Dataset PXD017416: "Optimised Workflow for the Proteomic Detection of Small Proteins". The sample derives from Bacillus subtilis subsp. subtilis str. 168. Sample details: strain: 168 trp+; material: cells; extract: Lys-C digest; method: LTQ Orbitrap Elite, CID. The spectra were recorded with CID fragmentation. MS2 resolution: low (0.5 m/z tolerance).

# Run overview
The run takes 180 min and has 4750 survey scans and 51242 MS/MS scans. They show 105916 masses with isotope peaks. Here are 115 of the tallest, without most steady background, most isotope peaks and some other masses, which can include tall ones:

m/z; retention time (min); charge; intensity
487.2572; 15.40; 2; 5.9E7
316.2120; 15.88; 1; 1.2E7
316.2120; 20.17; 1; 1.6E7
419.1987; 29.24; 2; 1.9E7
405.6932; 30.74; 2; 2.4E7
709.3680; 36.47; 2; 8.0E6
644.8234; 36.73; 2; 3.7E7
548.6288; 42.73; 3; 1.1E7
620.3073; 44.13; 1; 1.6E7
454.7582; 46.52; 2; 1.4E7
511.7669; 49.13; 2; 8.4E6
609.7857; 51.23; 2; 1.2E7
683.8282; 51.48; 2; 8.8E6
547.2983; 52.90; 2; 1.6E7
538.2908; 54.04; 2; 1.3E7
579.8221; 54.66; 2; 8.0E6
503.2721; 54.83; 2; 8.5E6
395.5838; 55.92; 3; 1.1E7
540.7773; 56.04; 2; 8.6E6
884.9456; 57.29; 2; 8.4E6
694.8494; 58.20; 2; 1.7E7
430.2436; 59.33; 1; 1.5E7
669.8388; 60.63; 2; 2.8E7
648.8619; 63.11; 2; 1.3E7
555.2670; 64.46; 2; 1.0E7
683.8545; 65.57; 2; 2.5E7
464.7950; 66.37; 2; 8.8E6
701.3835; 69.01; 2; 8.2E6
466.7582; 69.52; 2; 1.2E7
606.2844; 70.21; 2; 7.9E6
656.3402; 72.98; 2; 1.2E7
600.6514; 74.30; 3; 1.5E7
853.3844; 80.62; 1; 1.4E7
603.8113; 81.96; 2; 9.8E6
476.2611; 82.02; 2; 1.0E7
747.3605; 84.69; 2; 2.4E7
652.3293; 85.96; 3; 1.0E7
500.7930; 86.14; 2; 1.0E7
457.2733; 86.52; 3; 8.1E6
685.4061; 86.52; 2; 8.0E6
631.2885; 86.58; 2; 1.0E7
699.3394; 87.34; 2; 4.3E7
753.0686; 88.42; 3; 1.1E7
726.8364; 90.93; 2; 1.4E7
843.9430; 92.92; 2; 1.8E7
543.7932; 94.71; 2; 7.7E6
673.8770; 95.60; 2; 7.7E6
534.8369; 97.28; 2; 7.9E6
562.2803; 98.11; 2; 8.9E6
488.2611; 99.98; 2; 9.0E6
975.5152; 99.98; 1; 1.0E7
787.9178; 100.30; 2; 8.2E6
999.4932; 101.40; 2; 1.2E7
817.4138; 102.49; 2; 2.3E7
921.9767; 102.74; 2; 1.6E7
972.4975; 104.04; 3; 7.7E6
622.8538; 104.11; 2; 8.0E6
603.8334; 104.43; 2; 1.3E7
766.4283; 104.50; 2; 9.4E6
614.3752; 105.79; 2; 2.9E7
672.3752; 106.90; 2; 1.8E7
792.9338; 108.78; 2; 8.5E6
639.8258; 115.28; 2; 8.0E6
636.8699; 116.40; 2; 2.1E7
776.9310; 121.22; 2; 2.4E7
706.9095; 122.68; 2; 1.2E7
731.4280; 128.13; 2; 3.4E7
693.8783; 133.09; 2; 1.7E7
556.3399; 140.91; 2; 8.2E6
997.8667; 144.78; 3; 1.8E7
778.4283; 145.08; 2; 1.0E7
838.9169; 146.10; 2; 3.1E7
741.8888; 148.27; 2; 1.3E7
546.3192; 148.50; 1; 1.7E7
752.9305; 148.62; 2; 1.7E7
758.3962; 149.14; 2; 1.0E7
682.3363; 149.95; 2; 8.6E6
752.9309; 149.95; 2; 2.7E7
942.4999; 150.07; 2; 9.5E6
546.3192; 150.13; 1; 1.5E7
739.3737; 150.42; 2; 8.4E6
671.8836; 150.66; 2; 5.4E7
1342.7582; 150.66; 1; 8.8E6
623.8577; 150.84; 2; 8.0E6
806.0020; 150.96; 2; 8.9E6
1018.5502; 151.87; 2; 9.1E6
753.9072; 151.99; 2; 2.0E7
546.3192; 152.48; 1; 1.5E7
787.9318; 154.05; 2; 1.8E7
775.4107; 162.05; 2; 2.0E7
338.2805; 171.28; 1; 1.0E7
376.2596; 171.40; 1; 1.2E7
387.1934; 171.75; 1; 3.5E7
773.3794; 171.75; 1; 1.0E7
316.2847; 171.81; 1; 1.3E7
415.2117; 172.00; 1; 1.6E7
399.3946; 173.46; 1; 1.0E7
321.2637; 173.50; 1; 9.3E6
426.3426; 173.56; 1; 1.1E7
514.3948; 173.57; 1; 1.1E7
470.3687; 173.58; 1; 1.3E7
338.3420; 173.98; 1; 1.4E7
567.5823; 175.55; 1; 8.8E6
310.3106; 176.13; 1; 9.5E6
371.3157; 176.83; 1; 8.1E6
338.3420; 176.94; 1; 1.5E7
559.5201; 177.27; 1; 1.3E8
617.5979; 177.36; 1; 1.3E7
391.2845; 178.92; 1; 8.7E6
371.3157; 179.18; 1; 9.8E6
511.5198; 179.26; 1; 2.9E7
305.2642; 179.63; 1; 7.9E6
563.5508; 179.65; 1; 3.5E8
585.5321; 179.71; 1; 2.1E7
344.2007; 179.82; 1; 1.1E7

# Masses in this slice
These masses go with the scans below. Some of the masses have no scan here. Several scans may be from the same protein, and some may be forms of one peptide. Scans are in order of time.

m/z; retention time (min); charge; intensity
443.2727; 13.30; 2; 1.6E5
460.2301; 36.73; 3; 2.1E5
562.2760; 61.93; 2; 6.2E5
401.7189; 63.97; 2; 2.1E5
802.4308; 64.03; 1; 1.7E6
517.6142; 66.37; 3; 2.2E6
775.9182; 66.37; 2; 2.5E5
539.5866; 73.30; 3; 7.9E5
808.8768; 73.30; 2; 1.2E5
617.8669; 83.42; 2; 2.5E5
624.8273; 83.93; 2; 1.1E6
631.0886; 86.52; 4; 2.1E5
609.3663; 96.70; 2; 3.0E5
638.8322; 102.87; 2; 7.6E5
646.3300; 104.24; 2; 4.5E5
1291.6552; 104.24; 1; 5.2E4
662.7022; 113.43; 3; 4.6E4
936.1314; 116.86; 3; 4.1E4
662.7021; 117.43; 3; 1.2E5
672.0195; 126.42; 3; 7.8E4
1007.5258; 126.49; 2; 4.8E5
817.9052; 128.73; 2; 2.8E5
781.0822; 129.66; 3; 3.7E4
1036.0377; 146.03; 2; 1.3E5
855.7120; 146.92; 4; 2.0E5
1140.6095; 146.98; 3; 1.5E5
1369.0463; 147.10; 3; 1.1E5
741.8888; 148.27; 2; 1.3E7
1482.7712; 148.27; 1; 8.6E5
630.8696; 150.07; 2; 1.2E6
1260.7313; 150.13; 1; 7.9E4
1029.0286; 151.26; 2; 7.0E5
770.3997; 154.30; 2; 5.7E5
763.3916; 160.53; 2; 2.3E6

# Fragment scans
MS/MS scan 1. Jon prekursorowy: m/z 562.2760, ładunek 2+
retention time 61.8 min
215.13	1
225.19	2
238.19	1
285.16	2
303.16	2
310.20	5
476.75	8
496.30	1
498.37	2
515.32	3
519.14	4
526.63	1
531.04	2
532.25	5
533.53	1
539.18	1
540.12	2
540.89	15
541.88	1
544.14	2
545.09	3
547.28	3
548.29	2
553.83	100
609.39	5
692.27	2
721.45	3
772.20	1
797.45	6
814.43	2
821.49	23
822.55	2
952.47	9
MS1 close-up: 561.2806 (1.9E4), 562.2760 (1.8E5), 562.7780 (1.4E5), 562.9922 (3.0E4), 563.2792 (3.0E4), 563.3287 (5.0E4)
First choice: [Carbamyl]-KMPDIGEYK
Assignment confidence: 0.80
Alternative assignments: K[Carbamyl]MPDIGEYK - 0.10
These differ only in where the modification sits.
From: Iron-sulfur cluster assembly protein SufB (sufB, O32162)
Fragment matches (best match): [(285.16, "b2-H2O+"), (303.16, "b2+"), (310.20, "y2+"), (476.75, "y8++"), (498.37, "b4-NH3+"), (515.32, "b4+"), (609.39, "y5+"), (797.45, "b7-NH3+"), (814.43, "b7+"), (821.49, "y7+"), (822.55, "y7+ isotope"), (952.47, "y8+")]

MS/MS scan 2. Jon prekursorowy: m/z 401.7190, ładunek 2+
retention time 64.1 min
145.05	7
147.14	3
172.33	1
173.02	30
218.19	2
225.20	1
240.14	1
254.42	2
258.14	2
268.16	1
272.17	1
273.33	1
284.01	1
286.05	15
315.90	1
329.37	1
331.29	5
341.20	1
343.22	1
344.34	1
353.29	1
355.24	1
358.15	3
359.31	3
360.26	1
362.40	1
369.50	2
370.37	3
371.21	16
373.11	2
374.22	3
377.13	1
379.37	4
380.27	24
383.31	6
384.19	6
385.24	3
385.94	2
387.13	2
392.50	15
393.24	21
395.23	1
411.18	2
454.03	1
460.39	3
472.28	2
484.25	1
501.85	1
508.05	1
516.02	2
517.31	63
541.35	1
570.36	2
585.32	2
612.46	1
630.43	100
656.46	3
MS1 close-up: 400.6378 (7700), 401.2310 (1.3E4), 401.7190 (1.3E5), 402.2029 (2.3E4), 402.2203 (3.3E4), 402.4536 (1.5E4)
First choice: [Carbamyl]-EIGELAK
Assignment confidence: 0.90
Alternative assignments: none
From: Dihydrolipoyllysine-residue succinyltransferase component of 2-oxoglutarate dehydrogenase complex (odhB, P16263)
Fragment matches: [(145.05, "a1+"), (147.14, "y1+"), (173.02, "b1+"), (218.19, "y2+"), (258.14, "a2+"), (286.05, "b2+"), (331.29, "y3+"), (392.50, "precursor-H2O++"), (460.39, "y4+"), (517.31, "y5+"), (585.32, "b5+"), (630.43, "y6+"), (656.46, "b6+")]

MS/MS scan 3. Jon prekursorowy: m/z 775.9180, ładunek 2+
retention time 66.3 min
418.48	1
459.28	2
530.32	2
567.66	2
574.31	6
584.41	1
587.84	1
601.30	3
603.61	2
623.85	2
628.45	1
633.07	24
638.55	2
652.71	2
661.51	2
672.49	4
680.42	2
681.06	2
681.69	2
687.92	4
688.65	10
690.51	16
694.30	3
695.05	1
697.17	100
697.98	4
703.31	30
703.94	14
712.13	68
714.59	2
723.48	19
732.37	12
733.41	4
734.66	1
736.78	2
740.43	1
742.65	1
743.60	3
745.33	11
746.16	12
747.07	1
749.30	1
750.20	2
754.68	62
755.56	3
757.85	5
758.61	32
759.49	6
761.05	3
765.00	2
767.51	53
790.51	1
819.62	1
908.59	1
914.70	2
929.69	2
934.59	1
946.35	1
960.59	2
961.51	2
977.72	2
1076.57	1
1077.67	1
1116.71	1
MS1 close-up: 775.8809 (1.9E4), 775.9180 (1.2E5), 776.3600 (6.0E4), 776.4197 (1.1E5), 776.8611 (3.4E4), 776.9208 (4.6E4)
First choice: [Carbamyl]-DVSIFRSERGLTK
Assignment confidence: 0.85
Alternative assignments: none of these - 0.15
From: Iron-sulfur cluster assembly protein SufB (sufB, O32162)
Fragment matches: [(574.31, "y5+"), (697.17, "y12++"), (703.31, "y6+")]

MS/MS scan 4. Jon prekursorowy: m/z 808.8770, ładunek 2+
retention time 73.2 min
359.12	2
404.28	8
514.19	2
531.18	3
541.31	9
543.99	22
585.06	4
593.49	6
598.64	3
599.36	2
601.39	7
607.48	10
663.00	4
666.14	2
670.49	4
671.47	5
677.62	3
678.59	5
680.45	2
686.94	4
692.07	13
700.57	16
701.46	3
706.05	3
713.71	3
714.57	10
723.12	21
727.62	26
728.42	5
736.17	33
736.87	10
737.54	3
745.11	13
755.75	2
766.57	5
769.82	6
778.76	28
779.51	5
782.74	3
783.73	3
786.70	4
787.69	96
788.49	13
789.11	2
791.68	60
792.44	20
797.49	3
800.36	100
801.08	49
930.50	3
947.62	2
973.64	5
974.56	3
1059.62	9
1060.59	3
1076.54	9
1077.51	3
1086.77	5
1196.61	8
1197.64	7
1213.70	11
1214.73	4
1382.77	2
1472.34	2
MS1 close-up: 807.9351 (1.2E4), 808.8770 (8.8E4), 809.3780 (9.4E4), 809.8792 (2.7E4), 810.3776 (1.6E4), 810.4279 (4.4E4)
First choice: [Carbamyl]-ENEDIFREHWAK
Assignment confidence: 0.85
Alternative assignments: none of these - 0.15
From: Iron-sulfur cluster assembly protein SufB (sufB, O32162)
Fragment matches: [(404.28, "y3+"), (514.19, "b4-NH3+"), (531.18, "b4+"), (541.31, "y4+"), (543.99, "y8++"), (601.39, "y9++"), (607.48, "b9++"), (670.49, "y5+"), (700.57, "b10++"), (723.12, "y11++"), (736.17, "b11++"), (800.36, "precursor-H2O++"), (930.50, "b7-NH3+"), (947.62, "b7+"), (973.64, "y7+"), (974.56, "y7+ isotope"), (1059.62, "b8-NH3+"), (1060.59, "b8-NH3+ isotope"), (1076.54, "b8+"), (1077.51, "b8+ isotope"), (1086.77, "y8+"), (1196.61, "b9-NH3+"), (1197.64, "b9-NH3+ isotope"), (1213.70, "b9+"), (1214.73, "b9+ isotope"), (1382.77, "b10-NH3+")]

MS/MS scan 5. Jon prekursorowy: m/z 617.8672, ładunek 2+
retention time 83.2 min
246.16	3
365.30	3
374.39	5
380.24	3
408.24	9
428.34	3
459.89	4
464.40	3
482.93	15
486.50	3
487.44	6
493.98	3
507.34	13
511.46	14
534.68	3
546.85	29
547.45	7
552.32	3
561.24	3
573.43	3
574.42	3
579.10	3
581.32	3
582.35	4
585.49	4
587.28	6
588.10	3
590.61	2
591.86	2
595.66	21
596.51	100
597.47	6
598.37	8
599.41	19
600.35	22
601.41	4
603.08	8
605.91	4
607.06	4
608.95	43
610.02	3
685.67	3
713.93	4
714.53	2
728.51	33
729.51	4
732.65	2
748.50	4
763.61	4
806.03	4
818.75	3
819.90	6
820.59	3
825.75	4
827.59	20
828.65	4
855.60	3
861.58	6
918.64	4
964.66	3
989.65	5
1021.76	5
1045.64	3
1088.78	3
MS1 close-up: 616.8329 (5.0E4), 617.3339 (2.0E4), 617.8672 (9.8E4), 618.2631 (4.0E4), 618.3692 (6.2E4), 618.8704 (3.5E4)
First choice: [Carbamyl]-VAGHVLQIGAVK
Assignment confidence: 0.90
Alternative assignments: none
From: Chorismate synthase (aroC, P31104)
Fragment matches: [(374.39, "y4+"), (380.24, "a4+"), (408.24, "b4+"), (482.93, "y9++"), (487.44, "y5+"), (507.34, "b5+"), (511.46, "y10++"), (546.85, "y11++"), (608.95, "precursor-H2O++"), (728.51, "y7+"), (729.51, "y7+ isotope"), (748.50, "b7+"), (827.59, "y8+"), (828.65, "y8+ isotope"), (861.58, "b8+"), (918.64, "b9+"), (964.66, "y9+"), (989.65, "b10+"), (1021.76, "y10+"), (1088.78, "b11+")]

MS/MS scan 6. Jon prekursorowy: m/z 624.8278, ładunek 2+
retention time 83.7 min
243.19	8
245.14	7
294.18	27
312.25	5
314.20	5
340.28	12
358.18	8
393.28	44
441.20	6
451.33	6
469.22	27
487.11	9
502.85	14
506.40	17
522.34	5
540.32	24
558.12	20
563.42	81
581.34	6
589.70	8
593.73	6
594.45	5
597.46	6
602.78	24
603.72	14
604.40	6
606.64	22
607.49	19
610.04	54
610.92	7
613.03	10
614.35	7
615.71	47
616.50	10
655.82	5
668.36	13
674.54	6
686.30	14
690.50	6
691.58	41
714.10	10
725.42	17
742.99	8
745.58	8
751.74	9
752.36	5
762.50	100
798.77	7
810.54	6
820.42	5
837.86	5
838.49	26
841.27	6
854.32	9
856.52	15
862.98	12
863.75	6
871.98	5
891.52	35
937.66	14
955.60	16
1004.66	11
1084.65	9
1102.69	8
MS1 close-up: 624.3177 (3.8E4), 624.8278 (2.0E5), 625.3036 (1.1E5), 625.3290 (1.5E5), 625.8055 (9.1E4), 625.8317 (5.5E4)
First choice: EDLEAQGIVFK
Assignment confidence: 0.99
Alternative assignments: none
From: Iron-sulfur cluster assembly protein SufB (sufB, O32162)
Fragment matches: [(245.14, "b2+"), (294.18, "y2+"), (340.28, "b3-H2O+"), (358.18, "b3+"), (393.28, "y3+"), (469.22, "b4-H2O+"), (487.11, "b4+"), (502.85, "y9++"), (506.40, "y4+"), (540.32, "b5-H2O+"), (563.42, "y5+"), (615.71, "precursor-H2O++"), (668.36, "b6-H2O+"), (686.30, "b6+"), (691.58, "y6+"), (725.42, "b7-H2O+"), (762.50, "y7+"), (838.49, "b8-H2O+"), (856.52, "b8+"), (891.52, "y8+"), (955.60, "b9+"), (1004.66, "y9+"), (1084.65, "b10-H2O+")]

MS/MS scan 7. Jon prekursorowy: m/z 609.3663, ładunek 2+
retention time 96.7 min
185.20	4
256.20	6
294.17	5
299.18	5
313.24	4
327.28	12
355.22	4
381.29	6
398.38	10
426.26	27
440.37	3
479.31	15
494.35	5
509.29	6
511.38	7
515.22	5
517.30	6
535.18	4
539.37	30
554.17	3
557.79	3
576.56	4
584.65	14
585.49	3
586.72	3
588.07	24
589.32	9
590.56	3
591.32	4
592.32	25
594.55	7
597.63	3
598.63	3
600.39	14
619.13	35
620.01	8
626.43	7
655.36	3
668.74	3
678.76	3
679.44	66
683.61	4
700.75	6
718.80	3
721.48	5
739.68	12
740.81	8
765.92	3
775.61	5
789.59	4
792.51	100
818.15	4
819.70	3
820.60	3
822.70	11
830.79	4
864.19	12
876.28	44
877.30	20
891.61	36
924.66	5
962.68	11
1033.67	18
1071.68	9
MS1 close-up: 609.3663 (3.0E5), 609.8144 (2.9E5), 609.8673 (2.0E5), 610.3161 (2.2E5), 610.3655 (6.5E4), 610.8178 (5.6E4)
First choice: LAAAVLSINAFK
Assignment confidence: 0.99
Alternative assignments: none
From: Chorismate synthase (aroC, P31104)
Fragment matches: [(185.20, "b2+"), (256.20, "b3+"), (294.17, "y2+"), (299.18, "a4+"), (327.28, "b4+"), (398.38, "a5+"), (426.26, "b5+"), (479.31, "y4+"), (511.38, "a6+"), (539.37, "b6+"), (592.32, "y5+"), (600.39, "precursor-H2O++"), (626.43, "b7+"), (679.44, "y6+"), (721.48, "b8-H2O+"), (792.51, "y7+"), (891.61, "y8+"), (924.66, "b10+"), (962.68, "y9+"), (1033.67, "y10+"), (1071.68, "b11+")]

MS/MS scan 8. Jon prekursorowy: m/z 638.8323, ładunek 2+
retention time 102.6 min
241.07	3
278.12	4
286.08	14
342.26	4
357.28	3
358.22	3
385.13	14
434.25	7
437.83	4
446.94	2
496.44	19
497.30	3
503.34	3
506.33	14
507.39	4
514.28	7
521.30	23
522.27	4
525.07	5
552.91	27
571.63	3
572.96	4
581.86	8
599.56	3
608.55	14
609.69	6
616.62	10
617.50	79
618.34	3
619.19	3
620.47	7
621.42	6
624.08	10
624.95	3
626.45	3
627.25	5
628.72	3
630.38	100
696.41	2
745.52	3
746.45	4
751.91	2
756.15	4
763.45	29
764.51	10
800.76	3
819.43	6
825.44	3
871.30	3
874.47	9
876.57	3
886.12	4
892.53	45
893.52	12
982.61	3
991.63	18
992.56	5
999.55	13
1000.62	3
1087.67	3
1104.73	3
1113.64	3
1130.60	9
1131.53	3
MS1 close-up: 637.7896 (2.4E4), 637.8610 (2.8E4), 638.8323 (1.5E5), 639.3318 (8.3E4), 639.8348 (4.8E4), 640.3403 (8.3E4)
First choice: [Carbamyl]-EIVEEISRMK
Assignment confidence: 0.90
Alternative assignments: none
From: Iron-sulfur cluster assembly protein SufB (sufB, O32162)
Fragment matches: [(278.12, "y2+"), (286.08, "b2+"), (357.28, "a3+"), (385.13, "b3+"), (434.25, "y3+"), (496.44, "y8++"), (503.34, "y4-H2O+"), (514.28, "b4+"), (521.30, "y4+"), (522.27, "y4+ isotope"), (552.91, "y9++"), (745.52, "y6-H2O+"), (746.45, "y6-NH3+"), (763.45, "y6+"), (764.51, "y6+ isotope"), (825.44, "b7-H2O+"), (874.47, "y7-H2O+"), (892.53, "y7+"), (893.52, "y7+ isotope"), (982.61, "b8-NH3+"), (991.63, "y8+"), (992.56, "y8+ isotope"), (999.55, "b8+"), (1000.62, "b8+ isotope"), (1087.67, "y9-NH3+"), (1104.73, "y9+"), (1113.64, "b9-NH3+"), (1130.60, "b9+"), (1131.53, "b9+ isotope")]

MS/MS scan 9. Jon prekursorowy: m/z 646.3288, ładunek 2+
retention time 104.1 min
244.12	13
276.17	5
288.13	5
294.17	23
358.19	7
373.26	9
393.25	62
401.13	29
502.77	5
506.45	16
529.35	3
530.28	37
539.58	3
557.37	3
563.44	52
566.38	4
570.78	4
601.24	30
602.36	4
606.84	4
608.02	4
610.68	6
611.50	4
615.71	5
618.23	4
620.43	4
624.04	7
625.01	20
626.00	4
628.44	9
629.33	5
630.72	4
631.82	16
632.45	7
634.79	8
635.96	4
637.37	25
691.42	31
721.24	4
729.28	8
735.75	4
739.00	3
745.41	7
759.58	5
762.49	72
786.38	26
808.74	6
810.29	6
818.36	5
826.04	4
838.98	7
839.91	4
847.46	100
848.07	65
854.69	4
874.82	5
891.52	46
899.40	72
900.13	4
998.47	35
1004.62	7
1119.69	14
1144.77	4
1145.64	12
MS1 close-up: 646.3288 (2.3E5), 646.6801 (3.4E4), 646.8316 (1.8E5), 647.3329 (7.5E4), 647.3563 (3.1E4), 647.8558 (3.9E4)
Against scan 6, the neutral mass is about 43.00 Da heavier. Recurring here: that scan's y3+, y4+, y5+, y6+, y7+, y8+, y9+ and y9++. Moved by the same mass: that scan's b2+ to 288.13, b3+ to 401.13, b4+ to 530.28, b6+ to 729.28, b8+ to 899.40.
First choice: [Carbamyl]-EDLEAQGIVFK
Assignment confidence: 0.90
Alternative assignments: none
From: Iron-sulfur cluster assembly protein SufB (sufB, O32162)
Fragment matches: [(276.17, "y2-H2O+"), (288.13, "b2+"), (294.17, "y2+"), (373.26, "a3+"), (393.25, "y3+"), (401.13, "b3+"), (502.77, "y9++"), (506.45, "y4+"), (530.28, "b4+"), (563.44, "y5+"), (601.24, "b5+"), (602.36, "b5+ isotope"), (637.37, "precursor-H2O++"), (691.42, "y6+"), (729.28, "b6+"), (745.41, "y7-NH3+"), (762.49, "y7+"), (786.38, "b7+"), (891.52, "y8+"), (899.40, "b8+"), (998.47, "b9+"), (1004.62, "y9+"), (1119.69, "y10+"), (1145.64, "b10+")]

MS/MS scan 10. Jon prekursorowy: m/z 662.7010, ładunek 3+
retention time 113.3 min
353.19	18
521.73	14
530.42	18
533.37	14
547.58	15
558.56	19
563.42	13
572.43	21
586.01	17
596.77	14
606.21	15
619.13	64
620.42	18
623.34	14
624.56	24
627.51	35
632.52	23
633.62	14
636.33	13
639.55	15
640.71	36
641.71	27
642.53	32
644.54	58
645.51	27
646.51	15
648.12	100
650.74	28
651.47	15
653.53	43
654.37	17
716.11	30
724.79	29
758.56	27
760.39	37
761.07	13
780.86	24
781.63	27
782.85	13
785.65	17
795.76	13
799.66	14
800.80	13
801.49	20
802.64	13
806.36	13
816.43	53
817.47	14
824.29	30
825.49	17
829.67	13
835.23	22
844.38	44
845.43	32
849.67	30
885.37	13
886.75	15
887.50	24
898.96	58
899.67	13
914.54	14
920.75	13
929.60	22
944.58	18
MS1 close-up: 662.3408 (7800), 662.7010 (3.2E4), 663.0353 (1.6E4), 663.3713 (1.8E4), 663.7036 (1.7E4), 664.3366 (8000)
First choice: YPLLNAEIQGDELIVK[Carbamyl]K
Assignment confidence: 0.25
Alternative assignments: YPLLNAEIQGDELIVKK[Carbamyl] - 0.10; none of these - 0.65
These differ only in where the modification sits.
From: Dihydrolipoyllysine-residue succinyltransferase component of 2-oxoglutarate dehydrogenase complex (odhB, P16263), if the peptide is right
Fragment matches (best match): [(521.73, "b9++"), (530.42, "y4+"), (785.65, "b14++"), (801.49, "b7+"), (835.23, "b15++"), (887.50, "y7+"), (914.54, "b8+"), (920.75, "b16++"), (944.58, "y8+")]

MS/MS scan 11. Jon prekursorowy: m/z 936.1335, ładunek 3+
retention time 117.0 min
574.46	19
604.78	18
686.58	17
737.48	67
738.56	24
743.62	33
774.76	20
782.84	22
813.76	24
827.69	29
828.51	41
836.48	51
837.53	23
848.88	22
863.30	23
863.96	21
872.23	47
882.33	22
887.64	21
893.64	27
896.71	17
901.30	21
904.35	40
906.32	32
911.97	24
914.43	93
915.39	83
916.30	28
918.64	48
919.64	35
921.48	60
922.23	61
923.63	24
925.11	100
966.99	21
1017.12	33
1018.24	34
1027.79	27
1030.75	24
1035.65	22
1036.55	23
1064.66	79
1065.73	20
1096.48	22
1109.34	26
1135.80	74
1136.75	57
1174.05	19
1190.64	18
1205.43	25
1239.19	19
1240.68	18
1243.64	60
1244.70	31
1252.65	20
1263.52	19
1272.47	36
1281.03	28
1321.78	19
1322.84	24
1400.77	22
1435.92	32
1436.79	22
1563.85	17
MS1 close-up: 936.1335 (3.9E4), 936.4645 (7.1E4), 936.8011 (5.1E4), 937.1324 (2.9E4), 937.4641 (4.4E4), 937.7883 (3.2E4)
First choice: K[Carbamyl]GGYC[Carbamidomethyl]RYTTIQNWANNVYNLVTK
Assignment confidence: 0.20
Alternative assignments: [Carbamyl]-KGGYC[Carbamidomethyl]RYTTIQNWANNVYNLVTK - 0.10; none of these - 0.70
These differ only in where the modification sits.
From: Iron-sulfur cluster assembly protein SufB (sufB, O32162), if the peptide is right
Fragment matches (best match): [(574.46, "y5+"), (686.58, "b11++"), (737.48, "y6+"), (738.56, "y6+ isotope"), (743.62, "b12++"), (782.84, "y13++"), (827.69, "b13-H2O++"), (836.48, "y7+ or b13++"), (872.23, "b14++"), (887.64, "b22+++"), (1035.65, "b17++"), (1064.66, "y9+"), (1065.73, "y9+ isotope"), (1135.80, "y10+"), (1136.75, "y10+ isotope"), (1174.05, "b19++"), (1243.64, "b10+"), (1244.70, "b10+ isotope"), (1321.78, "y11+"), (1435.92, "y12+"), (1436.79, "y12+ isotope"), (1563.85, "y13+")]

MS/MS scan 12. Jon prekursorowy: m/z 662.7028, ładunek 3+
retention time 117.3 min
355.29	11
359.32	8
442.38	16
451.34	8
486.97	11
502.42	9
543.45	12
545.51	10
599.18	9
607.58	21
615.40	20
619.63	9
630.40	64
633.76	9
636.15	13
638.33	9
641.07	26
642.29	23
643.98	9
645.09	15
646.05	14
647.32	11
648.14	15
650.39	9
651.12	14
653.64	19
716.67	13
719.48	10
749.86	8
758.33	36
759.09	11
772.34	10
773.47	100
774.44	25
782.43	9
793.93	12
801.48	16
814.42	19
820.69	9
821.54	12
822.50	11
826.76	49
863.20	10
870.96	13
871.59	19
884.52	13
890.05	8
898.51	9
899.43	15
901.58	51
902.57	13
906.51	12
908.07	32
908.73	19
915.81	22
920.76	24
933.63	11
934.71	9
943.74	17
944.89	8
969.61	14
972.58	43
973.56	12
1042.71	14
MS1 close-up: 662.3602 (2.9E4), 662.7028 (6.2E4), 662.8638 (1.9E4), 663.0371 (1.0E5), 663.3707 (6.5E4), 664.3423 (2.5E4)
First choice: [Carbamyl]-KYPLLNAEIQGDELIVK
Assignment confidence: 0.55
Alternative assignments: K[Carbamyl]YPLLNAEIQGDELIVK - 0.20; none of these - 0.25
These differ only in where the modification sits.
From: Dihydrolipoyllysine-residue succinyltransferase component of 2-oxoglutarate dehydrogenase complex (odhB, P16263), if the peptide is right
Fragment matches (best match): [(359.32, "y3+"), (451.34, "y8++"), (486.97, "b8++"), (543.45, "b9++"), (545.51, "b4+"), (607.58, "b10++"), (636.15, "b11++"), (758.33, "b13++"), (772.34, "b6+"), (773.47, "y7+"), (774.44, "y7+ isotope"), (814.42, "b14++"), (826.76, "y15++"), (870.96, "b15++"), (901.58, "y8+"), (902.57, "y8+ isotope"), (908.07, "y16++"), (920.76, "b16++"), (972.58, "b8+"), (973.56, "b8+ isotope")]

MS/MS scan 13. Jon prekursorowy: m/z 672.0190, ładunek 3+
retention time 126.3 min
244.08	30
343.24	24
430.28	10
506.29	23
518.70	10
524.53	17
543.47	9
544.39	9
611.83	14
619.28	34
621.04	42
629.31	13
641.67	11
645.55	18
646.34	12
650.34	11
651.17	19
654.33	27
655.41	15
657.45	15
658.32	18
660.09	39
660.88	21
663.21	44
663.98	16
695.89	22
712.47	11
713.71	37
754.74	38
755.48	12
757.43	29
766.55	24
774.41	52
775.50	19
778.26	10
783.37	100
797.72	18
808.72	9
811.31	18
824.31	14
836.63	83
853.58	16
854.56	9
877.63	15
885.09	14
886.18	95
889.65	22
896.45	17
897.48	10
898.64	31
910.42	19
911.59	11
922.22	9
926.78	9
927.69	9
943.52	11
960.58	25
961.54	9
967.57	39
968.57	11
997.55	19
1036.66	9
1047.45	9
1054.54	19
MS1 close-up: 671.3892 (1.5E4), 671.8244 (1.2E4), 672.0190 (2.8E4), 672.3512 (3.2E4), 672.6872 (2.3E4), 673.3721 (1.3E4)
First choice: FAALNSAVWSGGSFIYVPK
Assignment confidence: 0.99
Alternative assignments: none
From: Iron-sulfur cluster assembly protein SufB (sufB, O32162)
Fragment matches: [(244.08, "y2+"), (343.24, "y3+"), (506.29, "y4+"), (524.53, "b10++"), (619.28, "y5+"), (621.04, "y11++"), (658.32, "b7-NH3+"), (754.74, "b15++"), (757.43, "b8-NH3+"), (766.55, "y6+"), (774.41, "b8+"), (775.50, "b8+ isotope"), (836.63, "b16++"), (853.58, "y7+"), (854.56, "y7+ isotope"), (886.18, "b17++"), (898.64, "y17++"), (910.42, "y8+"), (911.59, "y8+ isotope"), (960.58, "b9+"), (961.54, "b9+ isotope"), (967.57, "y9+"), (968.57, "y9+ isotope"), (1047.45, "b10+"), (1054.54, "y10+")]

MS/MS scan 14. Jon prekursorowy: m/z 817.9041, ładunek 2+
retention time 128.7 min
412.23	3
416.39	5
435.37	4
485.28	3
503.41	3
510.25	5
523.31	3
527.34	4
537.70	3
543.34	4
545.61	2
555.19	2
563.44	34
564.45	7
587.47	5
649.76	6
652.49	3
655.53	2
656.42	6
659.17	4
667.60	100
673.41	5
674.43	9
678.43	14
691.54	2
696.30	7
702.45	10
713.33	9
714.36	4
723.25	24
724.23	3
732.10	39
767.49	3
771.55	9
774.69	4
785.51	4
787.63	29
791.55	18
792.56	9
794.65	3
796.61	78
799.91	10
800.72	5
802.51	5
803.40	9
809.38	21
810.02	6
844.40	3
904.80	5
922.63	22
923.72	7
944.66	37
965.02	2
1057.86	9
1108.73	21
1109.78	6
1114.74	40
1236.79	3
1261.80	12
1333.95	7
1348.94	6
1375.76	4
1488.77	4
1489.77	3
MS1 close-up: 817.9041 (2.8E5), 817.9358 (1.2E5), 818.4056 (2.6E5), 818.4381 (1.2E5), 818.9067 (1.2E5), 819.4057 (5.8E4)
First choice: [Carbamyl]-EEPQWMLDFRLK
Assignment confidence: 0.85
Alternative assignments: none of these - 0.15
From: Iron-sulfur cluster assembly protein SufB (sufB, O32162)
Fragment matches: [(416.39, "y3+"), (510.25, "b4-NH3+"), (527.34, "b4+"), (563.44, "y4+"), (564.45, "y4+ isotope"), (667.60, "y10++"), (678.43, "y5+"), (696.30, "b5-NH3+"), (713.33, "b5+"), (714.36, "b5+ isotope"), (732.10, "y11++"), (791.55, "y6+"), (792.56, "y6+ isotope"), (844.40, "b6+"), (922.63, "y7+"), (923.72, "y7+ isotope"), (1108.73, "y8+"), (1109.78, "y8+ isotope"), (1236.79, "y9+"), (1375.76, "b10+"), (1488.77, "b11+"), (1489.77, "b11+ isotope")]

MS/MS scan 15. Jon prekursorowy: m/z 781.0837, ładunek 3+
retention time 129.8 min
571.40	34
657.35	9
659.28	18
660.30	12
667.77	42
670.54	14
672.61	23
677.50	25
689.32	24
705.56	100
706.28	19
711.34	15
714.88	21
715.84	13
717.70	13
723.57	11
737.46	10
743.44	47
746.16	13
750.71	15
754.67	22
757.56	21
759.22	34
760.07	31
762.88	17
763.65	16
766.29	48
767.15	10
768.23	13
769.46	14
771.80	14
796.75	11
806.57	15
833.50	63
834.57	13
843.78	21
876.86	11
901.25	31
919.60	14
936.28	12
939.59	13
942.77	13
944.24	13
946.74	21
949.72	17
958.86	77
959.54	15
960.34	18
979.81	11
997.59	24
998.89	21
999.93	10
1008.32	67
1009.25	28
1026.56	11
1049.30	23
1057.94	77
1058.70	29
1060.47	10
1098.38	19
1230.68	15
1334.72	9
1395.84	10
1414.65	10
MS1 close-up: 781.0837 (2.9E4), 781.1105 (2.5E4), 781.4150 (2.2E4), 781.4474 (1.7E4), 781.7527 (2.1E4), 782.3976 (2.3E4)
First choice: FAALNSAVWSGGSFIYVPK[Carbamyl]GVK
Assignment confidence: 0.35
Alternative assignments: none of these - 0.65
From: Iron-sulfur cluster assembly protein SufB (sufB, O32162), if the peptide is right
Fragment matches: [(571.40, "y5+"), (657.35, "b7-H2O+"), (670.54, "y6+"), (833.50, "y7+"), (834.57, "y7+ isotope"), (946.74, "y8+"), (960.34, "b9+"), (1026.56, "y19++"), (1098.38, "b21++"), (1395.84, "b14+")]

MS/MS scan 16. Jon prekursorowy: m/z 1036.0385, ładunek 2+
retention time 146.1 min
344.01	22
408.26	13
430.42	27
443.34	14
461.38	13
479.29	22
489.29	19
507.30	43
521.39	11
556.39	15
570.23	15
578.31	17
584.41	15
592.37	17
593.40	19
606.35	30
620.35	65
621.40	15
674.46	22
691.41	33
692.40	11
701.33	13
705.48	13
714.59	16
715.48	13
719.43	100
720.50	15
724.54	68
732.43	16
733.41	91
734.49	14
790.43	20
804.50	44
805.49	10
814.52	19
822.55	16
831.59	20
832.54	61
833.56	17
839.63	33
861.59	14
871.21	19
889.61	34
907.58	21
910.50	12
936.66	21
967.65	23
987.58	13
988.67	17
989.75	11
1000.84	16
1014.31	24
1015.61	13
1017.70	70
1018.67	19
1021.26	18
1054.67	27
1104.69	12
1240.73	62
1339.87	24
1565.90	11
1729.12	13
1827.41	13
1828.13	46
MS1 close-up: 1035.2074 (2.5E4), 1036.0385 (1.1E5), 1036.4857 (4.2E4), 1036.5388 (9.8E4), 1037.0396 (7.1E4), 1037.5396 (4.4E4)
Compared with scan 13, this peptide measures about 57.03 Da heavier. Recurring here: scan 13's y8+, y9+ and y10+. Moved by the same mass: scan 13's b8+ to 831.59, b9+ to 1017.70, b10+ to 1104.69.
First choice: [Carbamidomethyl]-FAALNSAVWSGGSFIYVPK
Assignment confidence: 0.70
Alternative assignments: none of these - 0.30
From: Iron-sulfur cluster assembly protein SufB (sufB, O32162), if the peptide is right
Fragment matches: [(443.34, "b4-NH3+"), (556.39, "b5-H2O+"), (714.59, "b7-H2O+"), (732.43, "b7+"), (814.52, "b8-NH3+"), (831.59, "b8+"), (889.61, "y17-H2O++"), (910.50, "y8+"), (967.65, "y9+"), (1017.70, "b9+"), (1018.67, "b9+ isotope"), (1054.67, "y10+"), (1104.69, "b10+"), (1240.73, "y11+"), (1339.87, "y12+"), (1565.90, "b15+"), (1828.13, "b17+")]

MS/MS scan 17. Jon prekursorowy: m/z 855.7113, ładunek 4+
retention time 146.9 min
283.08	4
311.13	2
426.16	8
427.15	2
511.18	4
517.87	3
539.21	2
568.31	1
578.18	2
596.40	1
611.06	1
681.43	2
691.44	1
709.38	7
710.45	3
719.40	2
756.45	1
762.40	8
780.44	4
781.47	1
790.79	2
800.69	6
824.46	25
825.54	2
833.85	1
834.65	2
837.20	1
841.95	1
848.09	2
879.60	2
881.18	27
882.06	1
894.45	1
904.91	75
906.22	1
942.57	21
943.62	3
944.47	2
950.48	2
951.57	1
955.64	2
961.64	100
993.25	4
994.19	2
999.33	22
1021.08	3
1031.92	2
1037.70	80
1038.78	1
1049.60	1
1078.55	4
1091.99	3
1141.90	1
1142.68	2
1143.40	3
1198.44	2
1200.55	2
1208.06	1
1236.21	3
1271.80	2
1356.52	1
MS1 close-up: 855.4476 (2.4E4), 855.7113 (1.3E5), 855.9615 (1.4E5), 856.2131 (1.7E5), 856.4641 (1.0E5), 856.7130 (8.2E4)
First choice: FYDIGIAVAADEGLVVPVVRDADRLTFAGIEK
Assignment confidence: 0.99
Alternative assignments: none
From: Dihydrolipoyllysine-residue succinyltransferase component of 2-oxoglutarate dehydrogenase complex (odhB, P16263)
Fragment matches: [(283.08, "a2+"), (426.16, "b3+"), (427.15, "b3+ isotope"), (517.87, "y9++"), (539.21, "b4+"), (578.18, "b5-H2O+"), (709.38, "b6+"), (710.45, "b6+ isotope"), (780.44, "b7+"), (781.47, "b7+ isotope"), (824.46, "y23+++"), (881.18, "y25+++"), (904.91, "y26+++"), (942.57, "y27+++"), (950.48, "b9+"), (951.57, "b9+ isotope"), (961.64, "y28+++"), (999.33, "y29+++"), (1037.70, "y30+++")]

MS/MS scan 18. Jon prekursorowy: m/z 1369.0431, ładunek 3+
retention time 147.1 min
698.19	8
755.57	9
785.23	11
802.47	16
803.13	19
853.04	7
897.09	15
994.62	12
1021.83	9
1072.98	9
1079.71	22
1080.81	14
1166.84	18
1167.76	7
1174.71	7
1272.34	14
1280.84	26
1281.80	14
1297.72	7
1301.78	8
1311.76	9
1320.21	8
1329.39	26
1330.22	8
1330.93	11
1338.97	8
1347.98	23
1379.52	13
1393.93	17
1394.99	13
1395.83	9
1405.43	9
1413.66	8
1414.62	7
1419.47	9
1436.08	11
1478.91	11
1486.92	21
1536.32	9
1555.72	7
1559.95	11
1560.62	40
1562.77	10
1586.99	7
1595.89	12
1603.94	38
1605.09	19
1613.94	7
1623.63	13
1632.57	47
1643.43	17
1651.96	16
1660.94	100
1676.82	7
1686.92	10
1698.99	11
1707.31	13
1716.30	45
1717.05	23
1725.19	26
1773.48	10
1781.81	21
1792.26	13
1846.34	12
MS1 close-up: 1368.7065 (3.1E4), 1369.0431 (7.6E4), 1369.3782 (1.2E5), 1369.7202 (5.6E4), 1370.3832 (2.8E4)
First choice: LTLSELQGGSFTITN[Deamidated]GGTFGSLMSTPILNSPQVGILGMHK
Assignment confidence: 0.55
Alternative assignments: LTLSELQGGSFTITNGGTFGSLMSTPILN[Deamidated]SPQVGILGMHK - 0.10; none of these - 0.35
These differ only in where the modification sits.
From: Dihydrolipoyllysine-residue succinyltransferase component of 2-oxoglutarate dehydrogenase complex (odhB, P16263), if the peptide is right
Fragment matches (best match): [(755.57, "y7+"), (853.04, "y16++"), (1079.71, "y10+"), (1080.81, "y10+ isotope"), (1166.84, "y11+"), (1167.76, "y11+ isotope"), (1280.84, "y12+"), (1281.80, "y12+ isotope"), (1297.72, "y38+++"), (1329.39, "y26++"), (1347.98, "b27-H2O++ or b13+"), (1393.93, "y13+"), (1394.99, "y13+ isotope"), (1413.66, "b28++"), (1486.92, "y29++"), (1560.62, "y30++"), (1562.77, "b31++"), (1586.99, "y15-NH3+"), (1603.94, "y15+ or y31++"), (1623.63, "y32-H2O++"), (1632.57, "y32++"), (1651.96, "y33-H2O++"), (1660.94, "y33++"), (1725.19, "y34++"), (1781.81, "y35++"), (1792.26, "y17+"), (1846.34, "b37++ or y36++")]

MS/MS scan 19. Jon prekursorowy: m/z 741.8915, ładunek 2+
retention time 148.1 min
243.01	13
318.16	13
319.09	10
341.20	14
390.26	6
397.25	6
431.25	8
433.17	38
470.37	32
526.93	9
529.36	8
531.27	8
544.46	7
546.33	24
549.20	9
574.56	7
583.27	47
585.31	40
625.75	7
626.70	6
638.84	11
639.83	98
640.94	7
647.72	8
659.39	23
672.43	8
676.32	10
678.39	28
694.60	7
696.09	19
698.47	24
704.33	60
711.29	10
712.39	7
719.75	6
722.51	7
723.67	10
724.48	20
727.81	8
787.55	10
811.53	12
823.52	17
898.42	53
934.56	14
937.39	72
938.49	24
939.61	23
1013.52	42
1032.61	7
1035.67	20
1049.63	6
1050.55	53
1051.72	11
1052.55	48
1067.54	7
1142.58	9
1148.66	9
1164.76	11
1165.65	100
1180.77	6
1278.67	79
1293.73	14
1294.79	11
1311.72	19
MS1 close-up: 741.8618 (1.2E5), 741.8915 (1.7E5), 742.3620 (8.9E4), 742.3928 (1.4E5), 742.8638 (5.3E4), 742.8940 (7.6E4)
First choice: NLLEDPEQLLLEG
Assignment confidence: 0.99
Alternative assignments: none
From: Dihydrolipoyllysine-residue succinyltransferase component of 2-oxoglutarate dehydrogenase complex (odhB, P16263)
Fragment matches: [(318.16, "y3+"), (341.20, "b3+"), (431.25, "y4+"), (470.37, "b4+"), (544.46, "y5+"), (585.31, "b5+"), (672.43, "y6+"), (811.53, "b7+"), (898.42, "y8+"), (1013.52, "y9+"), (1052.55, "b9+"), (1142.58, "y10+"), (1148.66, "b10-NH3+"), (1165.65, "b10+"), (1278.67, "b11+")]

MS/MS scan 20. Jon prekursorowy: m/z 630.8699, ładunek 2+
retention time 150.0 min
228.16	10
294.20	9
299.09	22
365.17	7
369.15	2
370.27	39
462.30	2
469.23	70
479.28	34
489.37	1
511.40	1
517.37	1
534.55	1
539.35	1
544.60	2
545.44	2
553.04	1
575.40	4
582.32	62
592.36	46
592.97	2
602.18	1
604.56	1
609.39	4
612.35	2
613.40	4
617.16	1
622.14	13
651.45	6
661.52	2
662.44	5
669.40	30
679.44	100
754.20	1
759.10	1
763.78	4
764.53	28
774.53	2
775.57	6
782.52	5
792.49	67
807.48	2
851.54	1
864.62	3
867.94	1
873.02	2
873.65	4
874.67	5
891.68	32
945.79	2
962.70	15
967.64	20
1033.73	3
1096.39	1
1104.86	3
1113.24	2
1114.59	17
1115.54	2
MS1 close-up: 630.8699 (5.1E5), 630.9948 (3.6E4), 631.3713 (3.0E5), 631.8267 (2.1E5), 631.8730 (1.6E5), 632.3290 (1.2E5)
Compared with scan 7, the neutral mass is about 43.01 Da heavier. The peaks in common include that scan's y2+, y4+, y5+, y6+, y7+, y8+, y9+ and y10+. Shifted by that mass: scan 7's b2+ to 228.16, b3+ to 299.09, b4+ to 370.27, b5+ to 469.23, b6+ to 582.32.
First choice: [Carbamyl]-LAAAVLSINAFK
Assignment confidence: 0.90
Alternative assignments: none
From: Chorismate synthase (aroC, P31104)
Fragment matches: [(228.16, "b2+"), (294.20, "y2+"), (299.09, "b3+"), (365.17, "y3+"), (370.27, "b4+"), (469.23, "b5+"), (479.28, "y4+"), (575.40, "y5-NH3+"), (582.32, "b6+"), (592.36, "y5+"), (622.14, "precursor-H2O++"), (651.45, "b7-H2O+"), (661.52, "y6-H2O+"), (662.44, "y6-NH3+"), (669.40, "b7+"), (679.44, "y6+"), (764.53, "b8-H2O+"), (775.57, "y7-NH3+"), (782.52, "b8+"), (792.49, "y7+"), (873.65, "y8-H2O+"), (891.68, "y8+"), (962.70, "y9+"), (967.64, "b10+"), (1033.73, "y10+"), (1114.59, "b11+"), (1115.54, "b11+ isotope")]

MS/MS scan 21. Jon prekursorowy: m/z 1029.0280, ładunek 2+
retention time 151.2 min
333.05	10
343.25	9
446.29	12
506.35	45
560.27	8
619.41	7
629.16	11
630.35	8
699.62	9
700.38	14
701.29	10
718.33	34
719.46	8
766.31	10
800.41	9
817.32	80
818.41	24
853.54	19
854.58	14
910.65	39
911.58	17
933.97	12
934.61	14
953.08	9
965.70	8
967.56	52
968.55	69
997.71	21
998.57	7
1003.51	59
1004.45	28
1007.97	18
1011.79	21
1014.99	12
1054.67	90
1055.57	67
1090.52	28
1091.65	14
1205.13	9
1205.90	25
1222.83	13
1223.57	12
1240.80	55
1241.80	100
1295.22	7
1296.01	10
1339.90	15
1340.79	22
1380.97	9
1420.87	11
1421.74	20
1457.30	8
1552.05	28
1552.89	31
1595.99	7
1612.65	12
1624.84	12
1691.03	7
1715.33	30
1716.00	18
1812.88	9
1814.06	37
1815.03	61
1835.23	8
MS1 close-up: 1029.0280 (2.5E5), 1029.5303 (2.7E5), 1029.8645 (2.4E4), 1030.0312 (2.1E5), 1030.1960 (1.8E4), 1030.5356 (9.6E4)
Relative to scan 13, this peptide measures about 43.01 Da heavier. Shared peaks include that scan's y3+, y4+, y6+, y7+, y8+, y9+ and y10+. Moved by the same mass: scan 13's b8+ to 817.32, b9+ to 1003.51, b10+ to 1090.52.
First choice: [Carbamyl]-FAALNSAVWSGGSFIYVPK
Assignment confidence: 0.90
Alternative assignments: none
From: Iron-sulfur cluster assembly protein SufB (sufB, O32162)
Fragment matches: [(333.05, "b3+"), (343.25, "y3+"), (446.29, "b4+"), (506.35, "y4+"), (560.27, "b5+"), (629.16, "b6-H2O+"), (700.38, "b7-H2O+"), (718.33, "b7+"), (719.46, "b7+ isotope"), (766.31, "y6+"), (800.41, "b8-NH3+"), (817.32, "b8+"), (818.41, "b8+ isotope"), (853.54, "y7+"), (910.65, "y8+"), (911.58, "y8+ isotope"), (933.97, "y18++"), (967.56, "y9+"), (1003.51, "b9+"), (1004.45, "b9+ isotope"), (1054.67, "y10+"), (1055.57, "y10+ isotope"), (1090.52, "b10+"), (1091.65, "b10+ isotope"), (1223.57, "y11-NH3+"), (1240.80, "y11+"), (1339.90, "y12+"), (1421.74, "b14-NH3+"), (1552.05, "b15+"), (1552.89, "b15+ isotope"), (1814.06, "b17+")]

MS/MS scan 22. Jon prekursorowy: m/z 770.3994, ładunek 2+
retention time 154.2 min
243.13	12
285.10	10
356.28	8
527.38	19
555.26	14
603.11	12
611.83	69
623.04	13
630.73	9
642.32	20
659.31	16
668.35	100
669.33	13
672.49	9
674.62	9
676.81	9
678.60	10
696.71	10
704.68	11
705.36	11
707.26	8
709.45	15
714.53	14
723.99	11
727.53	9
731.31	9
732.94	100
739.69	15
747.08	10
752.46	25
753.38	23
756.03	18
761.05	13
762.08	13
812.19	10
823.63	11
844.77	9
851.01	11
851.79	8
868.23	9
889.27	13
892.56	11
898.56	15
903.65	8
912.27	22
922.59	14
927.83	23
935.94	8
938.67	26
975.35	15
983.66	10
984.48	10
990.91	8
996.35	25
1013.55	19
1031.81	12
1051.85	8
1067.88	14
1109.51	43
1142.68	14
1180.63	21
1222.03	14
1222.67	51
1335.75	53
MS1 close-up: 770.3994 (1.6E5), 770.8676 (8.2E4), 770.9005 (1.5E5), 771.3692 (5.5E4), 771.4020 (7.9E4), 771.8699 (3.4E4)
Against scan 19, this peptide measures about 57.02 Da heavier. Recurring here: scan 19's y6+, y8+, y9+ and y10+. Moved by the same mass: scan 19's b4+ to 527.38, b5+ to 642.32, b9+ to 1109.51, b10+ to 1222.67, b11+ to 1335.75.
First choice: [Carbamidomethyl]-NLLEDPEQLLLEG
Assignment confidence: 0.70
Alternative assignments: none of these - 0.30
From: Dihydrolipoyllysine-residue succinyltransferase component of 2-oxoglutarate dehydrogenase complex (odhB, P16263), if the peptide is right
Fragment matches: [(285.10, "b2+"), (527.38, "b4+"), (642.32, "b5+"), (672.49, "y6+"), (898.56, "y8+"), (1013.55, "y9+"), (1109.51, "b9+"), (1142.68, "y10+"), (1222.67, "b10+"), (1335.75, "b11+")]

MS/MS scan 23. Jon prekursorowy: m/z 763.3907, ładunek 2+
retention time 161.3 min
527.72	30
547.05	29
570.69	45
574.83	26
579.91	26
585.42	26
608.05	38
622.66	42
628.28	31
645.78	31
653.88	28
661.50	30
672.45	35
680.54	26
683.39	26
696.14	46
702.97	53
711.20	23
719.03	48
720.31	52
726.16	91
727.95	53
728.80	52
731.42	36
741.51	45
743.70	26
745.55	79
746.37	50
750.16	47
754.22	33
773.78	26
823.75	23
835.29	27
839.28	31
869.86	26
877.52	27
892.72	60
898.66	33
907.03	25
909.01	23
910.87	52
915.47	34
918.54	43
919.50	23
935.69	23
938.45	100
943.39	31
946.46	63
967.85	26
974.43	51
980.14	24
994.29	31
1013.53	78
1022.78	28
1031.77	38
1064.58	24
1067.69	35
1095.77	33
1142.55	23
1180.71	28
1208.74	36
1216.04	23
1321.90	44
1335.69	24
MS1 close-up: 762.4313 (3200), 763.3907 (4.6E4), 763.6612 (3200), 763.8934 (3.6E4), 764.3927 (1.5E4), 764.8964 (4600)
First choice: [Carbamyl]-NLLEDPEQLLLEG
Assignment confidence: 0.35
Alternative assignments: none of these - 0.65
From: Dihydrolipoyllysine-residue succinyltransferase component of 2-oxoglutarate dehydrogenase complex (odhB, P16263), if the peptide is right
Fragment matches: [(628.28, "b5+"), (672.45, "y6+"), (754.22, "precursor-H2O++"), (898.66, "y8+"), (1013.53, "y9+"), (1095.77, "b9+"), (1142.55, "y10+"), (1180.71, "a10+"), (1208.74, "b10+"), (1321.90, "b11+")]

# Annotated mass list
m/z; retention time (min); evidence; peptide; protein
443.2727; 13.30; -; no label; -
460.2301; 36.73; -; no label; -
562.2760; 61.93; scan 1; [Carbamyl]-KMPDIGEYK (site uncertain); sufB
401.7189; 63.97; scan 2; [Carbamyl]-EIGELAK; odhB
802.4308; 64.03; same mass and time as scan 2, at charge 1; [Carbamyl]-EIGELAK; odhB
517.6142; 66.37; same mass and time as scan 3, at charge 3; [Carbamyl]-DVSIFRSERGLTK; sufB
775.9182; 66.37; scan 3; [Carbamyl]-DVSIFRSERGLTK; sufB
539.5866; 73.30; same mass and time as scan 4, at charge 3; [Carbamyl]-ENEDIFREHWAK; sufB
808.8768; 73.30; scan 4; [Carbamyl]-ENEDIFREHWAK; sufB
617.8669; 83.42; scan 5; [Carbamyl]-VAGHVLQIGAVK; aroC
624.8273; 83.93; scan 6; EDLEAQGIVFK; sufB
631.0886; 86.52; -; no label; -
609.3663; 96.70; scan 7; LAAAVLSINAFK; aroC
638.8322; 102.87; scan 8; [Carbamyl]-EIVEEISRMK; sufB
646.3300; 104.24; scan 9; [Carbamyl]-EDLEAQGIVFK; sufB
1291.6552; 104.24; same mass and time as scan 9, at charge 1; [Carbamyl]-EDLEAQGIVFK; sufB
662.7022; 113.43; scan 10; YPLLNAEIQGDELIVK[Carbamyl]K (only a guess); odhB, if the peptide is right
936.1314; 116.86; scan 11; K[Carbamyl]GGYC[Carbamidomethyl]RYTTIQNWANNVYNLVTK (only a guess); sufB, if the peptide is right
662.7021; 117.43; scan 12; [Carbamyl]-KYPLLNAEIQGDELIVK (uncertain); odhB, if the peptide is right
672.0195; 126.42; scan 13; FAALNSAVWSGGSFIYVPK; sufB
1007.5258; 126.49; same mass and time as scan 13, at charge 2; FAALNSAVWSGGSFIYVPK; sufB
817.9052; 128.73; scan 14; [Carbamyl]-EEPQWMLDFRLK; sufB
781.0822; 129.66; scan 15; FAALNSAVWSGGSFIYVPK[Carbamyl]GVK (only a guess); sufB, if the peptide is right
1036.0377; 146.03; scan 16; [Carbamidomethyl]-FAALNSAVWSGGSFIYVPK (uncertain); sufB, if the peptide is right
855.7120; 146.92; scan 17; FYDIGIAVAADEGLVVPVVRDADRLTFAGIEK; odhB
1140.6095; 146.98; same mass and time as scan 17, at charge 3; FYDIGIAVAADEGLVVPVVRDADRLTFAGIEK; odhB
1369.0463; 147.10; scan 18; LTLSELQGGSFTITN[Deamidated]GGTFGSLMSTPILNSPQVGILGMHK (uncertain); odhB, if the peptide is right
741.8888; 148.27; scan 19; NLLEDPEQLLLEG; odhB
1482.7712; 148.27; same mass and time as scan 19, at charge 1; NLLEDPEQLLLEG; odhB
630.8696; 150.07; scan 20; [Carbamyl]-LAAAVLSINAFK; aroC
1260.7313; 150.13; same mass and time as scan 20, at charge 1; [Carbamyl]-LAAAVLSINAFK; aroC
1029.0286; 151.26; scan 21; [Carbamyl]-FAALNSAVWSGGSFIYVPK; sufB
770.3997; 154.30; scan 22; [Carbamidomethyl]-NLLEDPEQLLLEG (uncertain); odhB, if the peptide is right
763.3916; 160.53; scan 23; [Carbamyl]-NLLEDPEQLLLEG (only a guess); odhB, if the peptide is right

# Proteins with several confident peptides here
- Scans 1, 3, 4, 6, 8, 9, 13, 14 and 21: 7 peptides of Iron-sulfur cluster assembly protein SufB (sufB, O32162). These scans cover residues 4-12, 19-53, 134-144, 152-163 and 172-190 of its 465 residues. Scans 11, 15 and 16 may belong here too.
- Scans 2, 17 and 19: 3 peptides of Dihydrolipoyllysine-residue succinyltransferase component of 2-oxoglutarate dehydrogenase complex (odhB, P16263). These scans cover residues 277-315 and 405-417 of its 417 residues. Scans 10, 12, 18, 22 and 23 may belong here too.
- Scans 5, 7 and 20: 2 peptides of Chorismate synthase (aroC, P31104). These scans cover residues 159-170 and 245-256 of its 390 residues.